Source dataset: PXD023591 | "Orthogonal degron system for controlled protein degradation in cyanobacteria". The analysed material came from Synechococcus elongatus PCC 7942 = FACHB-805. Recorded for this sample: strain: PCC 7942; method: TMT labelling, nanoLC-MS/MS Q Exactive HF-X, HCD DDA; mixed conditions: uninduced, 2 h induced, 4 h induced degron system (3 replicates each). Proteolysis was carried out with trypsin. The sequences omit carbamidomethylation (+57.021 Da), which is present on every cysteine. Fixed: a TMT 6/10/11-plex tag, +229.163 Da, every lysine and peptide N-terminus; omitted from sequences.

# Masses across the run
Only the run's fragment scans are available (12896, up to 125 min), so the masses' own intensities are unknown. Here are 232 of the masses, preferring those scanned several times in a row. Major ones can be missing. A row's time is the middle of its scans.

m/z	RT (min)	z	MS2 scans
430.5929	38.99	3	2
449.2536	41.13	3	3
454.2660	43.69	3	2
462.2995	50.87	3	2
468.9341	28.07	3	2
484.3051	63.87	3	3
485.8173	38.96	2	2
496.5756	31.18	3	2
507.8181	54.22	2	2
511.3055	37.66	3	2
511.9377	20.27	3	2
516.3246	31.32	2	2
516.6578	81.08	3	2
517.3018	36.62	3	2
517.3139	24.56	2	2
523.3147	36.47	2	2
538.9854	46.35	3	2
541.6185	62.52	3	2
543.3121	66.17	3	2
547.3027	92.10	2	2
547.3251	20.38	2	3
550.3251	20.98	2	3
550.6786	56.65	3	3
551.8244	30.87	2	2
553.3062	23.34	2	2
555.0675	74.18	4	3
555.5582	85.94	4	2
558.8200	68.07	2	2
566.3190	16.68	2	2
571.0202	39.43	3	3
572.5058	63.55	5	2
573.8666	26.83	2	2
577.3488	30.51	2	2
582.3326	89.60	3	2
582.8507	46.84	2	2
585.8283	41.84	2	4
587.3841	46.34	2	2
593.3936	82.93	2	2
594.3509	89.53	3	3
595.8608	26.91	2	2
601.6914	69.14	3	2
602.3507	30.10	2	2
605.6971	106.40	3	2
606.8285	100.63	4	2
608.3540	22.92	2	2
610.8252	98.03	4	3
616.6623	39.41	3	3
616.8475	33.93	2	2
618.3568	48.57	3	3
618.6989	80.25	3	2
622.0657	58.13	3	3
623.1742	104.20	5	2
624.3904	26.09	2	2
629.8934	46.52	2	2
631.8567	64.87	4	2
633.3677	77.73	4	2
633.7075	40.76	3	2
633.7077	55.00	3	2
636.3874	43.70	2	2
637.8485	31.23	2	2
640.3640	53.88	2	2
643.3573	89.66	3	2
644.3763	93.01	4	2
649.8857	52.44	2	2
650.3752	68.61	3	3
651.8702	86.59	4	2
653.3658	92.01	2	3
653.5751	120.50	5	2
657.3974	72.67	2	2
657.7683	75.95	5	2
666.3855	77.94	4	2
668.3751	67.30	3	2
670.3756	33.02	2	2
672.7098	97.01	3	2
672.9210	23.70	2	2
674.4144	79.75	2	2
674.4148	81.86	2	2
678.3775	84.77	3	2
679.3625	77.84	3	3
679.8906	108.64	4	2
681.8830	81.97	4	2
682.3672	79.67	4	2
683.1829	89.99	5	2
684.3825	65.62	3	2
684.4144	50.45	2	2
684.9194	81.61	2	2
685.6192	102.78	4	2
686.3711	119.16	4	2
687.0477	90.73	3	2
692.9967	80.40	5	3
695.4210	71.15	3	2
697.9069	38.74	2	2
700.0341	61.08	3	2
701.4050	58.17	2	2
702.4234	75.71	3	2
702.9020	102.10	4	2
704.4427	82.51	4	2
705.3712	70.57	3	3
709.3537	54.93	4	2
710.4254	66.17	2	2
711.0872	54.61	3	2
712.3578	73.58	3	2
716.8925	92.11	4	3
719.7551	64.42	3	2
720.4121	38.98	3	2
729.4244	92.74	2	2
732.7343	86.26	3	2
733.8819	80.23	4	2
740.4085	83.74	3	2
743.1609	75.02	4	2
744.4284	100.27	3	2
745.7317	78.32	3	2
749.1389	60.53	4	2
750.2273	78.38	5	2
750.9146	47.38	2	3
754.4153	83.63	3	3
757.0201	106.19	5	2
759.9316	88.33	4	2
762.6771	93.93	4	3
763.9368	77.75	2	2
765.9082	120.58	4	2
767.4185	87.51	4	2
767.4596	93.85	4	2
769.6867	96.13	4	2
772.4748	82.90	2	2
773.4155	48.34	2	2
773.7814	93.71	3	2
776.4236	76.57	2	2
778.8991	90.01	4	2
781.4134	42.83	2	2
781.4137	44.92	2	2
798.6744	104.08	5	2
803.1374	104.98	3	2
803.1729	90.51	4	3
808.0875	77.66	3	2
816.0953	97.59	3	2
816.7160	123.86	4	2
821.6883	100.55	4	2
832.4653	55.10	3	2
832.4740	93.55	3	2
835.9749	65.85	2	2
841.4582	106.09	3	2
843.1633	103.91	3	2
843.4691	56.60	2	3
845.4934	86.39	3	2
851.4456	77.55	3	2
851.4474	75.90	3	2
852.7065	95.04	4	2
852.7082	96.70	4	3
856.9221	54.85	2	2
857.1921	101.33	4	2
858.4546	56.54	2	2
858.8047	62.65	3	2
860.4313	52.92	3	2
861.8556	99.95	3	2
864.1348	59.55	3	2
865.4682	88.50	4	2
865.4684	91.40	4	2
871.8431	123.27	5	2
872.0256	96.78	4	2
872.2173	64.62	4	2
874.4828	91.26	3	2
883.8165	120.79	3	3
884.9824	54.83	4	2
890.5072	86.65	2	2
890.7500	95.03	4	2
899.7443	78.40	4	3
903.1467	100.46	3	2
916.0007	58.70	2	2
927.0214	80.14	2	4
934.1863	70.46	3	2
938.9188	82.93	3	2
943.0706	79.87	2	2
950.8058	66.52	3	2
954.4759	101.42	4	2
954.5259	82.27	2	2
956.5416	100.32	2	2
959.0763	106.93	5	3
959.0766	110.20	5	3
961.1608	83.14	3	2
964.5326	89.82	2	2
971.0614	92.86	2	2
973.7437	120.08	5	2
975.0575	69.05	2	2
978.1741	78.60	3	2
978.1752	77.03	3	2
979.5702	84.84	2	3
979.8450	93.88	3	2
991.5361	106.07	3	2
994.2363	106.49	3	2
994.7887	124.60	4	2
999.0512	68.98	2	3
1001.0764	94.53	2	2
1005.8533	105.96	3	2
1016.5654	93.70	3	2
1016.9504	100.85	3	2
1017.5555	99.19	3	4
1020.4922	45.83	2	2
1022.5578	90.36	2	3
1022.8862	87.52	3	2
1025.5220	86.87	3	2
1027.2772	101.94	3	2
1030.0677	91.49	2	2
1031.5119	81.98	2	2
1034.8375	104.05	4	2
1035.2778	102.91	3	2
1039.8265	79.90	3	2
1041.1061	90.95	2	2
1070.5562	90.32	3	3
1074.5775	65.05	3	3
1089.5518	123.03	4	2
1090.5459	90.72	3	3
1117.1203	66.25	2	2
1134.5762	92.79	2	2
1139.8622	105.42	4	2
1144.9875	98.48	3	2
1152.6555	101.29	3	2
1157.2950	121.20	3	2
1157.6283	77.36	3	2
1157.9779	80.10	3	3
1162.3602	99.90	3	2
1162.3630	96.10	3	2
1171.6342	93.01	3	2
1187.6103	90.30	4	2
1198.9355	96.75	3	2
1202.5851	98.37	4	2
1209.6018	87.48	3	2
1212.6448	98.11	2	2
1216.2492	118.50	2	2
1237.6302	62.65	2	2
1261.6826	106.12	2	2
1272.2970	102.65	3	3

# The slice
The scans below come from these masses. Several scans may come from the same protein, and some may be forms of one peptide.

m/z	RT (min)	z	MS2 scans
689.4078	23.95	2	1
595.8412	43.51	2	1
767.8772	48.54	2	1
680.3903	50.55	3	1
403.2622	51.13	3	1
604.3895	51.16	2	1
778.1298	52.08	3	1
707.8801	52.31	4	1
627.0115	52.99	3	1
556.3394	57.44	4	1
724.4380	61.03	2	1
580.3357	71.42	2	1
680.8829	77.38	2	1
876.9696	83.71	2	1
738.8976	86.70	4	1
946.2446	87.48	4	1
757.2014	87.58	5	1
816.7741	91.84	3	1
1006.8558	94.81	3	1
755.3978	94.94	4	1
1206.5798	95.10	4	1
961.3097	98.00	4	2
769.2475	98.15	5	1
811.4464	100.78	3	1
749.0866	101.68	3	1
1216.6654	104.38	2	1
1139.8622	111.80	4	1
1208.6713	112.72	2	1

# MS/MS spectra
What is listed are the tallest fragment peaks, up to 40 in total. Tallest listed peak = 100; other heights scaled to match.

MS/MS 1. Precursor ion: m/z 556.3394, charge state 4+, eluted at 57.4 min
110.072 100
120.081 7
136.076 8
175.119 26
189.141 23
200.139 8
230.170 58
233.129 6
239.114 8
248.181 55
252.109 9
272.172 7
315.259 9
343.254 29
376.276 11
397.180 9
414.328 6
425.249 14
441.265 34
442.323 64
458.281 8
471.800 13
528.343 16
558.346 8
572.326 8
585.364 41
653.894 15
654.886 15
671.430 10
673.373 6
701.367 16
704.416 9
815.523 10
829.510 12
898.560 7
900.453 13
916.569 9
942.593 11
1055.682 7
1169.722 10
First choice: IVLPYTHNLLAEKPR - 99%
Protein: Oxalate decarboxylase (Synpcc7942_2388, Q31KK1)
Fragment assignments: y1 at 175.119; y2 at 272.172; y5 at 829.510; y6 at 942.593; y6^2 at 471.800; y7 at 1055.682; y7^2 at 528.343; y8 at 1169.722; y8^2 at 585.364; y9^2 at 653.894; y10^2 at 704.416; b1 at 343.254; b2 at 442.323; b5 at 815.523; b6 at 916.569; b6-18 at 898.560; a1 at 315.259; a2 at 414.328; int TH at 239.114; int HN at 252.109; int AEK at 558.346; int LAEK at 671.430; immonium H at 110.072; immonium Y at 136.076; tag ion at 230.170

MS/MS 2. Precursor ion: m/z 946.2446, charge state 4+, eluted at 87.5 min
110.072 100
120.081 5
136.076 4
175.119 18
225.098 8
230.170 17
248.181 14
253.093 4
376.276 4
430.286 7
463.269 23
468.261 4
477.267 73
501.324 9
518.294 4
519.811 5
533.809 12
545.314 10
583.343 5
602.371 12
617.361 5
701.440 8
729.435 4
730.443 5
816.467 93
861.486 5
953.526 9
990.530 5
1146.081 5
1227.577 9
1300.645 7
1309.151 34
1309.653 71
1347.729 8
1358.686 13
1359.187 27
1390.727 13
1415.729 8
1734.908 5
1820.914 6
First choice: TVATVDHIVPTENQARPFADSLAEEMIVTLER - 99%
Protein: 3-isopropylmalate dehydratase large subunit (leuC, Q31LZ1)
Fragment assignments: y1 at 175.119; y4 at 518.294; y5 at 617.361; y6 at 730.443; y7 at 861.486; y8 at 990.530; y12 at 1390.727; y16 at 1820.914; y23^2 at 1309.151; y24^2 at 1358.686; b2 at 430.286; b3 at 501.324; b4 at 602.371; b5 at 701.440; b6 at 816.467; b7 at 953.526; b7^2 at 477.267; b8^2 at 533.809; b9^2 at 583.343; y23-17^2 at 1300.645; b7-18^2 at 468.261; int DH-28 at 225.098; int DH at 253.093; immonium H at 110.072; immonium F at 120.081; tag ion at 230.170; y23^2 iso1 at 1309.653; y24^2 iso1 at 1359.187

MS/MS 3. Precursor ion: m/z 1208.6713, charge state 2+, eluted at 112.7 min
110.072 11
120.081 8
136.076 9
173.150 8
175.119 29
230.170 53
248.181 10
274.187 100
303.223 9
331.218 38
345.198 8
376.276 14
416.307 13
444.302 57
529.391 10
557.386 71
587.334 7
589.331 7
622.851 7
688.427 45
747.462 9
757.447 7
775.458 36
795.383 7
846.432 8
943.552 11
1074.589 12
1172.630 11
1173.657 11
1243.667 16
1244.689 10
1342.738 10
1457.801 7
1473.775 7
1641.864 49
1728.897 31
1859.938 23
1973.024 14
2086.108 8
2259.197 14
First choice: TLLMSPAMVAAAAIAGEVTDVR - 90%
Protein: 3-isopropylmalate dehydratase large subunit (leuC, Q31LZ1)
Fragment assignments: y1 at 175.119; y2 at 274.187; y5 at 589.331; y8 at 846.432; y12 at 1172.630; y13 at 1243.667; y14 at 1342.738; y15 at 1473.775; y17 at 1641.864; y18 at 1728.897; y19 at 1859.938; y20 at 1973.024; y21 at 2086.108; b1 at 331.218; b2 at 444.302; b3 at 557.386; b4 at 688.427; b5 at 775.458; b7 at 943.552; b8 at 1074.589; b9 at 1173.657; b10 at 1244.689; b13 at 1457.801; b5-18 at 757.447; a1 at 303.223; a2 at 416.307; a3 at 529.391; a5 at 747.462; tag ion at 230.170

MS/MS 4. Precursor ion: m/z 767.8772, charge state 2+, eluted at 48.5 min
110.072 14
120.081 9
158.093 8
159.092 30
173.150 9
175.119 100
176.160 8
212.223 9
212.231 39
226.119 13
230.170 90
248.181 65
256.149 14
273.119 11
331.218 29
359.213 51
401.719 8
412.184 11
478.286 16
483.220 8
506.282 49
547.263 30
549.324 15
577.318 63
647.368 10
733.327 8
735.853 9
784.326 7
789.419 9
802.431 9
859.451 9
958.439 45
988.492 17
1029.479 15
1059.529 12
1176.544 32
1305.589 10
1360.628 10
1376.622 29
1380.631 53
First choice: EFAPQGEAWDR - 99%
Protein: 3-isopropylmalate dehydratase large subunit (leuC, Q31LZ1)
Fragment assignments: y1 at 175.119; y4 at 547.263; y6 at 733.327; y8 at 958.439; y9 at 1029.479; y10 at 1176.544; b1 at 359.213; b2 at 506.282; b3 at 577.318; b5 at 802.431; b6 at 859.451; b7 at 988.492; b8 at 1059.529; b10 at 1360.628; y1-17 at 158.093; y2-17 at 273.119; a1 at 331.218; a2 at 478.286; a3 at 549.324; int PQ at 226.119; int PQGE at 412.184; int PQGEA at 483.220; immonium F at 120.081; immonium W at 159.092; tag ion at 230.170

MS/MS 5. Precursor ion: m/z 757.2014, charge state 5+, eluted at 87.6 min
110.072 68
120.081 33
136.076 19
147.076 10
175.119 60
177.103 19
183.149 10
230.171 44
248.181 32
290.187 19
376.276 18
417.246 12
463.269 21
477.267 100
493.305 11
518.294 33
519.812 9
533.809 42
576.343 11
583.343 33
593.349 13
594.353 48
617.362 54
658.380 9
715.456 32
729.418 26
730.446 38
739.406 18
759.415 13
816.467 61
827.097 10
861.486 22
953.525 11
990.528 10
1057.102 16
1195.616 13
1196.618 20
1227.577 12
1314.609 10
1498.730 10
Same neutral mass as scan 2, in a different charge state and at about the same time. Recurring here: scan 2's b8^2, b9^2, y1, y4, y5, y6, y7 and y8.
First choice: TVATVDHIVPTENQARPFADSLAEEMIVTLER - 90%
Protein: 3-isopropylmalate dehydratase large subunit (leuC, Q31LZ1)
Fragment assignments: y1 at 175.119; y3 at 417.246; y4 at 518.294; y5 at 617.362; y6 at 730.446; y7 at 861.486; y8 at 990.528; b6 at 816.467; b7 at 953.525; b7^2 at 477.267; b8^2 at 533.809; b9^2 at 583.343; b20^2 at 1196.618; b21^3 at 827.097; immonium H at 110.072; immonium F at 120.081; tag ion at 230.171

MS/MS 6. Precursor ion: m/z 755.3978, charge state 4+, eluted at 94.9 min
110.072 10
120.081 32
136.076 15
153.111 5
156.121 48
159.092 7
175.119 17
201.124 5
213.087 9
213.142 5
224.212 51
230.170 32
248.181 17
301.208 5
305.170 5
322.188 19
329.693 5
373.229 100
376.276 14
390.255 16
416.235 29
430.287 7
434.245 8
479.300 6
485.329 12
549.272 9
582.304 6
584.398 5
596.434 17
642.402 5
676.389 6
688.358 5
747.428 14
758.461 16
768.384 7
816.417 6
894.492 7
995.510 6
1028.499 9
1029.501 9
First choice: VTLTNPDGQVQIADVDQGGLWYFPR - 90%
Protein: Oxalate decarboxylase (Synpcc7942_2388, Q31KK1)
Fragment assignments: y1 at 175.119; y4 at 582.304; y5 at 768.384; y8 at 995.510; b2 at 430.287; b5 at 758.461; immonium F at 120.081; immonium Y at 136.076; immonium W at 159.092; tag ion at 230.170

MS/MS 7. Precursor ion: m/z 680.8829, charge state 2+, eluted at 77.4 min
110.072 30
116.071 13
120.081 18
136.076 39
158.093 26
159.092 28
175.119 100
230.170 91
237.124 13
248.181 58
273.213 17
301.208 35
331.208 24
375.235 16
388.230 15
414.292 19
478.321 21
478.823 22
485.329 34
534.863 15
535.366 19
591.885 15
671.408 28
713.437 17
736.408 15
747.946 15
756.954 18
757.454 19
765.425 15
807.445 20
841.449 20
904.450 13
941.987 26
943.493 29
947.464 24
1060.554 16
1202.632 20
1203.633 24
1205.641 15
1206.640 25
First choice: AIAWWESLR - 99%
Protein: 3-isopropylmalate dehydratase large subunit (leuC, Q31LZ1)
Fragment assignments: y1 at 175.119; y3 at 375.235; y8 at 1060.554; b1 at 301.208; b2 at 414.292; b3 at 485.329; b4 at 671.408; y1-17 at 158.093; a1 at 273.213; immonium W at 159.092; tag ion at 230.170

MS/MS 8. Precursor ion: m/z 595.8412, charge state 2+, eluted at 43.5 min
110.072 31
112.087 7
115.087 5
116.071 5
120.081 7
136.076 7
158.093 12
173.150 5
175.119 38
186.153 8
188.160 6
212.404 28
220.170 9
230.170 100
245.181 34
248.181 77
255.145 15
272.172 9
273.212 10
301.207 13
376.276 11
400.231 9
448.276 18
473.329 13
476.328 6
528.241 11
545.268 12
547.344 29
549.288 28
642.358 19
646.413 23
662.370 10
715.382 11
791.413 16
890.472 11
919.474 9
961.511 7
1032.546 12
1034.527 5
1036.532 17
First choice: AFVVPGSER - 99%
Protein: 3-isopropylmalate dehydratase large subunit (leuC, Q31LZ1)
Fragment assignments: y1 at 175.119; y5 at 545.268; y8 at 890.472; b1 at 301.207; b2 at 448.276; b3 at 547.344; b4 at 646.413; y1-17 at 158.093; y5-17 at 528.241; a1 at 273.212; immonium R-17 at 112.087; immonium F at 120.081; tag ion at 230.170
Probable co-eluting peptide: FGDLEQPR (2+, m/z 595.82): y2 at 272.172; y3 at 400.231; b3 at 549.288; y5 at 642.358; b4 at 662.370; b5 at 791.413; b6 at 919.474

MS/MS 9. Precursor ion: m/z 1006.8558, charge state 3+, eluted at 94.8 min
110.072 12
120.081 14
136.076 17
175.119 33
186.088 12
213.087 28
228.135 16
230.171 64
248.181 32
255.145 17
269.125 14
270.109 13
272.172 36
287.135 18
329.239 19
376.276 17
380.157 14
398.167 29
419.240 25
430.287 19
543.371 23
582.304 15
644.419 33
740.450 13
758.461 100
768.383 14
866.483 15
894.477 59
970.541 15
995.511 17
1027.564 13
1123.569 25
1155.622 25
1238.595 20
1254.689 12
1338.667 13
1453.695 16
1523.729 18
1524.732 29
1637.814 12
Same neutral mass as scan 6, in a different charge state and at about the same time. The peaks in common include that scan's b2, b5, y1, y4, y5 and y8.
First choice: VTLTNPDGQVQIADVDQGGLWYFPR - 99%
Protein: Oxalate decarboxylase (Synpcc7942_2388, Q31KK1)
Fragment assignments: y1 at 175.119; y2 at 272.172; y3 at 419.240; y4 at 582.304; y5 at 768.383; y8 at 995.511; y9 at 1123.569; y10 at 1238.595; y13 at 1523.729; b1 at 329.239; b2 at 430.287; b3 at 543.371; b4 at 644.419; b5 at 758.461; b7 at 970.541; b8 at 1027.564; b9 at 1155.622; b10 at 1254.689; y2-17 at 255.145; b5-18 at 740.450; int GQ at 186.088; int PD at 213.087; int QV at 228.135; int PDG at 270.109; int PDGQ at 398.167; immonium F at 120.081; immonium Y at 136.076; tag ion at 230.171; y13 iso1 at 1524.732

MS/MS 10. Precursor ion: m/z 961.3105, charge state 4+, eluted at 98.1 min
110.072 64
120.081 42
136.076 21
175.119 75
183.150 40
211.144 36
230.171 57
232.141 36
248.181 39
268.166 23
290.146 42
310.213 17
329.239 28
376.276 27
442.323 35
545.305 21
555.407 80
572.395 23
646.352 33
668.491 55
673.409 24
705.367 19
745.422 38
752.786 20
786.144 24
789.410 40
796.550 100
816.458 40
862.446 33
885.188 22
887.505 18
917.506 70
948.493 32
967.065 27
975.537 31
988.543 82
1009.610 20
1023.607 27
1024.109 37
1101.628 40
First choice: VLIIQPIGAIEQHGPHLPLVVDTAIATAVTGEALR - 90%
Protein: Creatininase (SEC0026, O33699)
Fragment assignments: y1 at 175.119; y5 at 545.305; y6 at 646.352; y7 at 745.422; y8 at 816.458; y9 at 917.506; y10 at 988.543; y11 at 1101.628; b1 at 329.239; b2 at 442.323; b3 at 555.407; b4 at 668.491; b5 at 796.550; b16^2 at 967.065; b17^2 at 1023.607; b19^3 at 752.786; int PI-28 at 183.150; int PI at 211.144; int PIG at 268.166; int PLV at 310.213; immonium H at 110.072; tag ion at 230.171; b17^2 iso1 at 1024.109

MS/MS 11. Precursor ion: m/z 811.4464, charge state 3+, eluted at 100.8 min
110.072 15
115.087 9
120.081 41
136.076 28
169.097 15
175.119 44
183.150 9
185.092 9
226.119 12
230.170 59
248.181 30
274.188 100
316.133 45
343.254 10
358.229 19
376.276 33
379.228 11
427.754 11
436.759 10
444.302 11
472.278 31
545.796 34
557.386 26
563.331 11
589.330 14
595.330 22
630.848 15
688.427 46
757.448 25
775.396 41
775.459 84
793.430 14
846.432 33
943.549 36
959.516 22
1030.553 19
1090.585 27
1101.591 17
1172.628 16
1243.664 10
Against scan 3, this peptide measures about 15.99 Da heavier. Shared peaks include that scan's b5, b7, y1, y2, y5, y8, y12 and y13. Moved by the same mass: scan 3's b8 to 1090.585.
First choice: TLLMSPAM[+15.9949]VAAAAIAGEVTDVR - 99%
Protein: 3-isopropylmalate dehydratase large subunit (leuC, Q31LZ1)
Fragment assignments: y1 at 175.119; y2 at 274.188; y5 at 589.330; y7 at 775.396; y8 at 846.432; y9 at 959.516; y10 at 1030.553; y11 at 1101.591; y12 at 1172.628; y13 at 1243.664; b2 at 444.302; b3 at 557.386; b4 at 688.427; b5 at 775.459; b7 at 943.549; b8 at 1090.585; b5-18 at 757.448; int PA at 169.097; int SP at 185.092; int MSP at 316.133; tag ion at 230.170

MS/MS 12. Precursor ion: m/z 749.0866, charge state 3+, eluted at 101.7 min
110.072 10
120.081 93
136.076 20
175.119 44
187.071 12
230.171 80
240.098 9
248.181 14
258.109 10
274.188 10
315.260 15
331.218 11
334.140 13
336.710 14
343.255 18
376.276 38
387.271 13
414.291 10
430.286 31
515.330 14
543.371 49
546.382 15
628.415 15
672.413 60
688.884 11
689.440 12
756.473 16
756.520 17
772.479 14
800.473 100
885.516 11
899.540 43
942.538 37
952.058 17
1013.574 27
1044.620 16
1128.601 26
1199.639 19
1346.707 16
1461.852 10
First choice: TVLEQVFADAGEQLQLVR - 99%
Protein: ATPase (Synpcc7942_1381, Q31NF8)
Fragment assignments: y1 at 175.119; y2 at 274.188; y3 at 387.271; y4 at 515.330; y5 at 628.415; y6 at 756.473; y7 at 885.516; y8 at 942.538; y9 at 1013.574; y10 at 1128.601; y11 at 1199.639; y12 at 1346.707; b1 at 331.218; b2 at 430.286; b3 at 543.371; b4 at 672.413; b5 at 800.473; b6 at 899.540; a5 at 772.479; int AD at 187.071; int EQ-18 at 240.098; int EQ at 258.109; int FAD at 334.140; immonium F at 120.081; tag ion at 230.171

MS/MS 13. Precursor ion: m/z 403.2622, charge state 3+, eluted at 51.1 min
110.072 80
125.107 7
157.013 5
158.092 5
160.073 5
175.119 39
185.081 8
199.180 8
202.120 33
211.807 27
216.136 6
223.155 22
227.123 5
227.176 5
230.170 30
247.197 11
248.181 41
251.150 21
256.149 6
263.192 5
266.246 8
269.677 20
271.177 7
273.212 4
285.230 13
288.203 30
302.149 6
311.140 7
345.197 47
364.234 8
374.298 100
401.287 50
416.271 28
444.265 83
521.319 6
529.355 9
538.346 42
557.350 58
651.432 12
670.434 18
First choice: DVILHIIR - 99%
Protein: 3-isopropylmalate dehydratase large subunit (leuC, Q31LZ1)
Fragment assignments: y1 at 175.119; y2 at 288.203; y3 at 401.287; y4 at 538.346; y4^2 at 269.677; y5 at 651.432; b1 at 345.197; b2 at 444.265; b3 at 557.350; b4 at 670.434; y1-17 at 158.092; y2-17 at 271.177; y4-17 at 521.319; a2 at 416.271; a3 at 529.355; int IL-28 at 199.180; int LH-28 at 223.155; int IL at 227.176; int LH at 251.150; int ILH at 364.234; immonium H at 110.072; tag ion at 230.170

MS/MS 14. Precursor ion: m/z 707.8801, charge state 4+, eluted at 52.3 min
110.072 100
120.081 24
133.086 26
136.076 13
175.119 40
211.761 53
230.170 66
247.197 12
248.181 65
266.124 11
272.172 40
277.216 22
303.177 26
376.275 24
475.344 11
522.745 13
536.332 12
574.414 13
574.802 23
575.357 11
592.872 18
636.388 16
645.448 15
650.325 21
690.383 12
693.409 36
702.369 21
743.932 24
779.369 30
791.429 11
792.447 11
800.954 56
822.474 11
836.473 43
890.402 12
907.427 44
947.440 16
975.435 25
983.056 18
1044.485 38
First choice: SQRPIFLLSNTNAIHQEAFEQR - 99%
Protein: HAD-superfamily hydrolase subfamily IA, variant 3 (Synpcc7942_1005, Q31PI4)
Fragment assignments: y1 at 175.119; y2 at 303.177; y5 at 650.325; y6 at 779.369; y7 at 907.427; y8 at 1044.485; y8^2 at 522.745; b7^2 at 536.332; b8^2 at 592.872; b9^2 at 636.388; b10^2 at 693.409; b11^2 at 743.932; b12^2 at 800.954; b13^2 at 836.473; y7-17 at 890.402; b12-17^2 at 792.447; int HQ at 266.124; immonium H at 110.072; immonium F at 120.081; tag ion at 230.170

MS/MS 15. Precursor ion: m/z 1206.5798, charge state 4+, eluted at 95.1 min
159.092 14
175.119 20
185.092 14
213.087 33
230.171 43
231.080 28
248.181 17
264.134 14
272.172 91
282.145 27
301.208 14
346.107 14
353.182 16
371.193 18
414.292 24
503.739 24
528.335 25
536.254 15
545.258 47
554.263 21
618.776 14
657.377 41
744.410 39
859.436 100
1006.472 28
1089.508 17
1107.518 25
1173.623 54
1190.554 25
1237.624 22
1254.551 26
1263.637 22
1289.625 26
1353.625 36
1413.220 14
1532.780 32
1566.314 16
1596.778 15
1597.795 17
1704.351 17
First choice: unassigned

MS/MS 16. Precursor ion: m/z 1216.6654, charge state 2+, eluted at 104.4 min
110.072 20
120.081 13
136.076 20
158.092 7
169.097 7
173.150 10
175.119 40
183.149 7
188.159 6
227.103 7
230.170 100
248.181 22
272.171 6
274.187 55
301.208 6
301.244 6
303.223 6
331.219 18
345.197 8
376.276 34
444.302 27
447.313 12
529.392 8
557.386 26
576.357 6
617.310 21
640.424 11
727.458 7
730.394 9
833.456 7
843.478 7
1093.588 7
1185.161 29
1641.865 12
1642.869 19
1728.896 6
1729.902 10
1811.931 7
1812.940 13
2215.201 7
The same neutral mass as scan 11, at another charge, but 4 min later. A modification may sit on another residue here, which would move the fragments between the two sites. The peaks in common include that scan's b2, b3, y1 and y2.
First choice: TLLM[+15.9949]SPAMVAAAAIAGEVTDVR - 90%
Protein: 3-isopropylmalate dehydratase large subunit (leuC, Q31LZ1)
Fragment assignments: y1 at 175.119; y2 at 274.187; y17 at 1641.865; y18 at 1728.896; b1 at 331.219; b2 at 444.302; b3 at 557.386; y1-17 at 158.092; y19-64 at 1811.931; b4-64 at 640.424; b5-64 at 727.458; a1 at 303.223; a3 at 529.392; tag ion at 230.170; y17 iso1 at 1642.869; y18 iso1 at 1729.902; y19-64 iso1 at 1812.940

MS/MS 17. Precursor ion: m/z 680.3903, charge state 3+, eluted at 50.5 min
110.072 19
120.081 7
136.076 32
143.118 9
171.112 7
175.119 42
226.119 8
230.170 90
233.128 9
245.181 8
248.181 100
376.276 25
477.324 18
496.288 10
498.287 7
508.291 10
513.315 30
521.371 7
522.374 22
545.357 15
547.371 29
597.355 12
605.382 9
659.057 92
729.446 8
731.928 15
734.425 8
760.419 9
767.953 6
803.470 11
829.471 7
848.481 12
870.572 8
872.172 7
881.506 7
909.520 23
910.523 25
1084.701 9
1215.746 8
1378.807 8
First choice: GM[+15.9949]AGVYMTLKPGAIR - 99%
Protein: Oxalate decarboxylase (Synpcc7942_2388, Q31KK1)
Fragment assignments: y1 at 175.119; y5 at 513.315; y6 at 870.572; y8 at 1084.701; y9 at 1215.746; y10 at 1378.807; y12^2 at 767.953; y13^2 at 803.470; y5-17 at 496.288; b4-64 at 498.287; b5-64 at 597.355; b6-64 at 760.419; p-64^3 at 659.057; int PGA at 226.119; immonium Y at 136.076; tag ion at 230.170

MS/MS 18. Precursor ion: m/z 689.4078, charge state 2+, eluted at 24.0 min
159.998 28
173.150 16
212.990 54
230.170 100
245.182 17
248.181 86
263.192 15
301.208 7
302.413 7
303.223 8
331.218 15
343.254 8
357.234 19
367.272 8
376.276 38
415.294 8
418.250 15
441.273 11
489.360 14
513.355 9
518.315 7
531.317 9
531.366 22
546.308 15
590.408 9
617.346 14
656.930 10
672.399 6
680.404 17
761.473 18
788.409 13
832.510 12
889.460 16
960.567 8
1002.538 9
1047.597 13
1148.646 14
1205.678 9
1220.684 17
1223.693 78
First choice: TSQAGNTLK - 99%
Protein: Oxalate decarboxylase (Synpcc7942_2388, Q31KK1)
Fragment assignments: y1 at 376.276; y2 at 489.360; y3 at 590.408; y5 at 761.473; y6 at 832.510; y7 at 960.567; y8 at 1047.597; b1 at 331.218; b2 at 418.250; b3 at 546.308; b4 at 617.346; b6 at 788.409; b7 at 889.460; b8 at 1002.538; a1 at 303.223; a3 at 518.315; p-18^2 at 680.404; tag ion at 230.170

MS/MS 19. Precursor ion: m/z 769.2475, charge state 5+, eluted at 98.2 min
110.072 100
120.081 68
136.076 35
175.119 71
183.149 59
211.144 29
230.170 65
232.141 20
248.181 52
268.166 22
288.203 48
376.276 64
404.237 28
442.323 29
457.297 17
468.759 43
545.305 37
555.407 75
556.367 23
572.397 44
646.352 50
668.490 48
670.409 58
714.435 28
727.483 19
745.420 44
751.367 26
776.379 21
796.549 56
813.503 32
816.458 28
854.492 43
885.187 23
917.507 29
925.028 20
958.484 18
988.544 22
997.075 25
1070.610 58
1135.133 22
The same neutral mass as scan 10, in a different charge state and at about the same time. Shared peaks include that scan's b5, y1, y5, y6, y7, y8, y9 and y10.
First choice: VLIIQPIGAIEQHGPHLPLVVDTAIATAVTGEALR - 90%
Protein: Creatininase (SEC0026, O33699)
Fragment assignments: y1 at 175.119; y2 at 288.203; y5 at 545.305; y6 at 646.352; y7 at 745.420; y8 at 816.458; y9 at 917.507; y10 at 988.544; b2 at 442.323; b3 at 555.407; b4 at 668.490; b5 at 796.549; int PIG at 268.166; immonium H at 110.072; tag ion at 230.170

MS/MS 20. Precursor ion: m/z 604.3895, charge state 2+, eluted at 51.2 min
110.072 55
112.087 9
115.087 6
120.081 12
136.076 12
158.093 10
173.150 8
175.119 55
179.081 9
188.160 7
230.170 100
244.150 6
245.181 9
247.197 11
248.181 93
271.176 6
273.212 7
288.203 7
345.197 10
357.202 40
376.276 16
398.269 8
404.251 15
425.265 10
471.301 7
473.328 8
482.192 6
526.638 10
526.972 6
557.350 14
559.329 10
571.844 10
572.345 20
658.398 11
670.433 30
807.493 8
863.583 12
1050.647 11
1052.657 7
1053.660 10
Same neutral mass as scan 13, at another charge and at about the same time. The peaks in common include that scan's b1, b3, b4, y1 and y2.
First choice: DVILHIIR - 99%
Protein: 3-isopropylmalate dehydratase large subunit (leuC, Q31LZ1)
Fragment assignments: y1 at 175.119; y2 at 288.203; y7 at 863.583; b1 at 345.197; b3 at 557.350; b4 at 670.433; b5 at 807.493; b5^2 at 404.251; y1-17 at 158.093; y2-17 at 271.176; immonium H at 110.072; immonium R-17 at 112.087; tag ion at 230.170

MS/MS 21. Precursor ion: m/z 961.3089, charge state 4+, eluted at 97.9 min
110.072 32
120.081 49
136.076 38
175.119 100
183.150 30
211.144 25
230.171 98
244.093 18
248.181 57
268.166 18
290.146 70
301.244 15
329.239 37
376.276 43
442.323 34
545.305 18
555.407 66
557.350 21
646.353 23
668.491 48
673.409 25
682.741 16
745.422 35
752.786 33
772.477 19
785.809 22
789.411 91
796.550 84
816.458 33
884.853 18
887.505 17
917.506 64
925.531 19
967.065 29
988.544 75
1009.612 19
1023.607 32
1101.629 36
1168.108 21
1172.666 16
The same neutral mass as scan 19, in a different charge state and at about the same time. The peaks in common include that scan's b5, y1, y5, y6, y7, y8, y9 and y10.
First choice: VLIIQPIGAIEQHGPHLPLVVDTAIATAVTGEALR - 99%
Protein: Creatininase (SEC0026, O33699)
Fragment assignments: y1 at 175.119; y5 at 545.305; y6 at 646.353; y7 at 745.422; y8 at 816.458; y9 at 917.506; y10 at 988.544; y11 at 1101.629; y12 at 1172.666; b1 at 329.239; b2 at 442.323; b3 at 555.407; b4 at 668.491; b5 at 796.550; b16^2 at 967.065; b17^2 at 1023.607; b17^3 at 682.741; b19^3 at 752.786; b20^3 at 785.809; a1 at 301.244; int PI-28 at 183.150; int PI at 211.144; int PIG at 268.166; immonium H at 110.072; tag ion at 230.171

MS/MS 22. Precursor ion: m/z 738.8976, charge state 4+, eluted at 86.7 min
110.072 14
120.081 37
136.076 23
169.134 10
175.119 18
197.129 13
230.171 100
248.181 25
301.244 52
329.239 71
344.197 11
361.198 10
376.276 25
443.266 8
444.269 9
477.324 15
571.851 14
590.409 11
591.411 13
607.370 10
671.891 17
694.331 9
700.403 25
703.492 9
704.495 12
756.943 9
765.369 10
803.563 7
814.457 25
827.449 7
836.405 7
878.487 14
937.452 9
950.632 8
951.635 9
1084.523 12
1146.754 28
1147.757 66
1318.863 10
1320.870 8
First choice: VKQQAEAEGLDQIFTAAGFEWR - 99%
Protein: 3-isopropylmalate dehydratase large subunit (leuC, Q31LZ1)
Fragment assignments: y1 at 175.119; y2 at 361.198; y5 at 694.331; y6 at 765.369; y7 at 836.405; y8 at 937.452; y9 at 1084.523; b1 at 329.239; b6^2 at 571.851; b7^2 at 607.370; b8^2 at 671.891; b9^2 at 700.403; b10^2 at 756.943; b11^2 at 814.457; b12^2 at 878.487; a1 at 301.244; immonium F at 120.081; tag ion at 230.171

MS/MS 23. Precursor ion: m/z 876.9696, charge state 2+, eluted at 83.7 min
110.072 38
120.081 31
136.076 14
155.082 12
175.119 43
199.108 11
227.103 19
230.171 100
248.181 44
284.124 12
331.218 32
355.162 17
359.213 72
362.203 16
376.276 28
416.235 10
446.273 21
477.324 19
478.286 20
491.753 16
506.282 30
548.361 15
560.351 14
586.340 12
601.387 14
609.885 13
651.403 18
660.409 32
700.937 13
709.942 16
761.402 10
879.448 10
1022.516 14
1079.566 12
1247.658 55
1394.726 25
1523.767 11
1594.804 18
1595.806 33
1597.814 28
First choice: EFPASFNMAGALLR - 90%
Protein: Oxalate decarboxylase (Synpcc7942_2388, Q31KK1)
Fragment assignments: y1 at 175.119; y10 at 1079.566; y12 at 1247.658; y13 at 1394.726; b1 at 359.213; b2 at 506.282; b5 at 761.402; b7 at 1022.516; a1 at 331.218; a2 at 478.286; immonium F at 120.081; tag ion at 230.171

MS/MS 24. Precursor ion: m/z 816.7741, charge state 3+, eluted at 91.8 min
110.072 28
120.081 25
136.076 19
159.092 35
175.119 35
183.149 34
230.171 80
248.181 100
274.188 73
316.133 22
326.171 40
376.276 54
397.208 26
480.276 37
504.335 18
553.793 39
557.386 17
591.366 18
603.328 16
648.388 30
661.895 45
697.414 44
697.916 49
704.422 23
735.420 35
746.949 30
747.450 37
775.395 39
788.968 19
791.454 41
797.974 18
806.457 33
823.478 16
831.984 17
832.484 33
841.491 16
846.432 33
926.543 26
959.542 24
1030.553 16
Relative to scan 11, this peptide measures about 15.98 Da heavier. Shared peaks include that scan's b3, y1, y2, y7, y8 and y10. Shifted by that mass: that scan's b4 to 704.422, b5 to 791.454, b7 to 959.542.
First choice: TLLM[+15.9949]SPAM[+15.9949]VAAAAIAGEVTDVR - 90%
Protein: 3-isopropylmalate dehydratase large subunit (leuC, Q31LZ1)
Fragment assignments: y1 at 175.119; y2 at 274.188; y7 at 775.395; y8 at 846.432; y10 at 1030.553; b3 at 557.386; b4 at 704.422; b5 at 791.454; b7 at 959.542; int PAM[+15.9949] at 316.133; tag ion at 230.171

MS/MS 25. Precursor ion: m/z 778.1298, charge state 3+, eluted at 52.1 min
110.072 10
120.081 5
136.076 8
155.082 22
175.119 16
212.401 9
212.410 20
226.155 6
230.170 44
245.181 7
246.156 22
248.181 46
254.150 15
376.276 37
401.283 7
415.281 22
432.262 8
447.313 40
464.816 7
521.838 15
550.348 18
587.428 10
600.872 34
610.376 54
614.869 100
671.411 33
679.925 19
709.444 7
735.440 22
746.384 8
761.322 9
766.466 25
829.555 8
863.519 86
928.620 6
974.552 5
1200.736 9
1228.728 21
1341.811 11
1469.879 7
First choice: KIEVNGELQPGVYAK - 99%
Protein: 3-isopropylmalate dehydratase large subunit (leuC, Q31LZ1)
Fragment assignments: y1 at 376.276; y2 at 447.313; y3 at 610.376; y4 at 709.444; y5 at 766.466; y6 at 863.519; y6^2 at 432.262; b1 at 587.428; b3 at 829.555; b3^2 at 415.281; b4 at 928.620; b4^2 at 464.816; b5^2 at 521.838; b6^2 at 550.348; b7 at 1228.728; b7^2 at 614.869; b8 at 1341.811; b8^2 at 671.411; b9 at 1469.879; b9^2 at 735.440; y7-17 at 974.552; a7 at 1200.736; int PG at 155.082; int PGV at 254.150; immonium Y at 136.076; tag ion at 230.170

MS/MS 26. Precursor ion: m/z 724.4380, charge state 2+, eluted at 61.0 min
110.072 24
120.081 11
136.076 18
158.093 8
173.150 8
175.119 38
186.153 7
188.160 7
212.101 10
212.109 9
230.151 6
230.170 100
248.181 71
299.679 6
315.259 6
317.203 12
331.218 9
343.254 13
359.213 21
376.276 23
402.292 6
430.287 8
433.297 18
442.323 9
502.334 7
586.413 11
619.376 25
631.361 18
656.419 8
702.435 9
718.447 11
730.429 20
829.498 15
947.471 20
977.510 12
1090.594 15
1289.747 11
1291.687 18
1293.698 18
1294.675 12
First choice: SLSNVVWGK - 99%
Protein: Oxalate decarboxylase (Synpcc7942_2388, Q31KK1)
Fragment assignments: y1 at 376.276; y2 at 433.297; y3 at 619.376; y4 at 718.447; b1 at 317.203; b2 at 430.287; b4 at 631.361; b5 at 730.429; b6 at 829.498; a2 at 402.292; a5 at 702.435; tag ion at 230.170

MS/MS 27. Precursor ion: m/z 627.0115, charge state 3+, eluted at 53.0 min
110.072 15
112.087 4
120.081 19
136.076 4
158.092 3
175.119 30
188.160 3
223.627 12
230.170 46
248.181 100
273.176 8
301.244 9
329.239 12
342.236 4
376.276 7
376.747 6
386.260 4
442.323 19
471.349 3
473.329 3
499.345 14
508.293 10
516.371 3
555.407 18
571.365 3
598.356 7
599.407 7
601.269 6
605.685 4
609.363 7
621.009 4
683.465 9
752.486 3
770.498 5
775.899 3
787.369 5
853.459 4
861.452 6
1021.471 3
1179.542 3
First choice: VLLQSASFSVGDRDR - 99%
Protein: ATPase (Synpcc7942_1381, Q31NF8)
Fragment assignments: y1 at 175.119; y3^2 at 223.627; y14^2 at 775.899; b1 at 329.239; b2 at 442.323; b3 at 555.407; b4 at 683.465; b5 at 770.498; y1-17 at 158.092; y5-17 at 601.269; y7-17 at 787.369; y9-17 at 1021.471; y11-17 at 1179.542; b5-18 at 752.486; a1 at 301.244; p-18^3 at 621.009; immonium R-17 at 112.087; immonium F at 120.081; tag ion at 230.170

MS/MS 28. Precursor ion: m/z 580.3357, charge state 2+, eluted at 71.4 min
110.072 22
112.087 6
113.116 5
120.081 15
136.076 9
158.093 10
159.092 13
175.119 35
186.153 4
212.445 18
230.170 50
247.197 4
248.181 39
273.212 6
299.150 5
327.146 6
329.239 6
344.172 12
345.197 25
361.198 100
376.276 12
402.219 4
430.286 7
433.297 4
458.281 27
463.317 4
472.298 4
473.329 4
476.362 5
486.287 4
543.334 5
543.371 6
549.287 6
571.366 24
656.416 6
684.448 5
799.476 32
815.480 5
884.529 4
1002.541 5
First choice: DLIIDWR - 99%
Protein: Deoxyribodipyrimidine photo-lyase (phr, P05327)
Fragment assignments: y1 at 175.119; y2 at 361.198; y6 at 815.480; b1 at 345.197; b2 at 458.281; b3 at 571.366; b4 at 684.448; b5 at 799.476; y1-17 at 158.093; y2-17 at 344.172; a2 at 430.286; a3 at 543.371; immonium R-17 at 112.087; immonium W at 159.092; tag ion at 230.170

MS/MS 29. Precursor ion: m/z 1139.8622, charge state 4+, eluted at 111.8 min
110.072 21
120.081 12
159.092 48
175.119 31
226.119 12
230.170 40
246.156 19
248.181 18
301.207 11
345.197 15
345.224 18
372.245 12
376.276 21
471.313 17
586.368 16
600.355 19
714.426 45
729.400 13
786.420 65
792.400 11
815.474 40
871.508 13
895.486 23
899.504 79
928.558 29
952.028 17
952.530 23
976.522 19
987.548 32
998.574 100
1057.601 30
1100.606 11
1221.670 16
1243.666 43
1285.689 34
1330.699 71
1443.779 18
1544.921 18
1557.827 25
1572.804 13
First choice: TVVVESQQTDQILGGIFWGMLIFFAIPM[+15.9949]LLIAM[+15.9949]TAERR - 20% or TVVVESQQTDQILGGIFWGM[+15.9949]LIFFAIPM[+15.9949]LLIAMTAERR - 15% or TVVVESQQTDQILGGIFWGM[+15.9949]LIFFAIPMLLIAM[+15.9949]TAERR - 10%
Protein: Uncharacterized protein (Synpcc7942_2185, Q31L54), if the peptide is right
Fragment assignments (top candidate): y1 at 175.119; y25^2 at 1443.779; b8 at 1100.606; b12 at 1557.827; y7-64 at 786.420; y8-64 at 899.504; immonium F at 120.081; immonium W at 159.092; tag ion at 230.170

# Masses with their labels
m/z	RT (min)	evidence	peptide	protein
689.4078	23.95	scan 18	TSQAGNTLK	Oxalate decarboxylase (Q31KK1)
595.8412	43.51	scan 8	AFVVPGSER	leuC
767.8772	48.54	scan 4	EFAPQGEAWDR	leuC
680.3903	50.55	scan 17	GM[+15.9949]AGVYMTLKPGAIR	Oxalate decarboxylase (Q31KK1)
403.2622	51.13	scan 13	DVILHIIR	leuC
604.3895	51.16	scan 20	DVILHIIR	leuC
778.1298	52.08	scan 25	KIEVNGELQPGVYAK	leuC
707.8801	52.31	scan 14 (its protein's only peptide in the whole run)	SQRPIFLLSNTNAIHQEAFEQR	HAD-superfamily hydrolase subfamily IA, variant 3 (Q31PI4) (rests on one peptide)
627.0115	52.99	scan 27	VLLQSASFSVGDRDR	ATPase (Q31NF8)
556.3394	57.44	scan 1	IVLPYTHNLLAEKPR	Oxalate decarboxylase (Q31KK1)
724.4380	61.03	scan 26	SLSNVVWGK	Oxalate decarboxylase (Q31KK1)
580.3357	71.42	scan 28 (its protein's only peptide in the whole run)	DLIIDWR	phr (rests on one peptide)
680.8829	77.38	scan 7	AIAWWESLR	leuC
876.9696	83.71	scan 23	EFPASFNMAGALLR	Oxalate decarboxylase (Q31KK1)
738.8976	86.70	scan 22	VKQQAEAEGLDQIFTAAGFEWR	leuC
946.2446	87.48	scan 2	TVATVDHIVPTENQARPFADSLAEEMIVTLER	leuC
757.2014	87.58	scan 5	TVATVDHIVPTENQARPFADSLAEEMIVTLER	leuC
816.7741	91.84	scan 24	TLLM[+15.9949]SPAM[+15.9949]VAAAAIAGEVTDVR	leuC
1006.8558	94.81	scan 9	VTLTNPDGQVQIADVDQGGLWYFPR	Oxalate decarboxylase (Q31KK1)
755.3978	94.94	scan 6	VTLTNPDGQVQIADVDQGGLWYFPR	Oxalate decarboxylase (Q31KK1)
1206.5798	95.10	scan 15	unknown	-
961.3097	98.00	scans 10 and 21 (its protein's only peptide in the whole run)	VLIIQPIGAIEQHGPHLPLVVDTAIATAVTGEALR	Creatininase (O33699) (rests on one peptide)
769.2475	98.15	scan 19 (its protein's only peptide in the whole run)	VLIIQPIGAIEQHGPHLPLVVDTAIATAVTGEALR	Creatininase (O33699) (rests on one peptide)
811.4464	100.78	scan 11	TLLMSPAM[+15.9949]VAAAAIAGEVTDVR	leuC
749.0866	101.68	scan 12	TVLEQVFADAGEQLQLVR	ATPase (Q31NF8)
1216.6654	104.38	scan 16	TLLM[+15.9949]SPAMVAAAAIAGEVTDVR	leuC
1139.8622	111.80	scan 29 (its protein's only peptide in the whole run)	TVVVESQQTDQILGGIFWGMLIFFAIPM[+15.9949]LLIAM[+15.9949]TAERR (only a guess)	Uncharacterized protein (Q31L54), if the peptide is right (rests on one peptide)
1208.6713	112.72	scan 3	TLLMSPAMVAAAAIAGEVTDVR	leuC

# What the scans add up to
- Scans 1, 6, 9, 17, 18, 23 and 26: 6 peptides of Oxalate decarboxylase (Synpcc7942_2388, Q31KK1). These scans cover residues 37-45, 80-94, 115-139, 228-251 and 257-270 of its 389 residues.
- Scans 2, 3, 4, 5, 7, 8, 11, 13, 16, 20, 22, 24 and 25: 8 peptides of 3-isopropylmalate dehydratase large subunit (leuC, Q31LZ1). These scans cover residues 58-89, 168-190, 248-267, 373-403 and 443-464 of its 468 residues.
- Scans 12 and 27: 2 peptides of ATPase (Synpcc7942_1381, Q31NF8). These scans cover residues 17-31 and 82-99 of its 641 residues.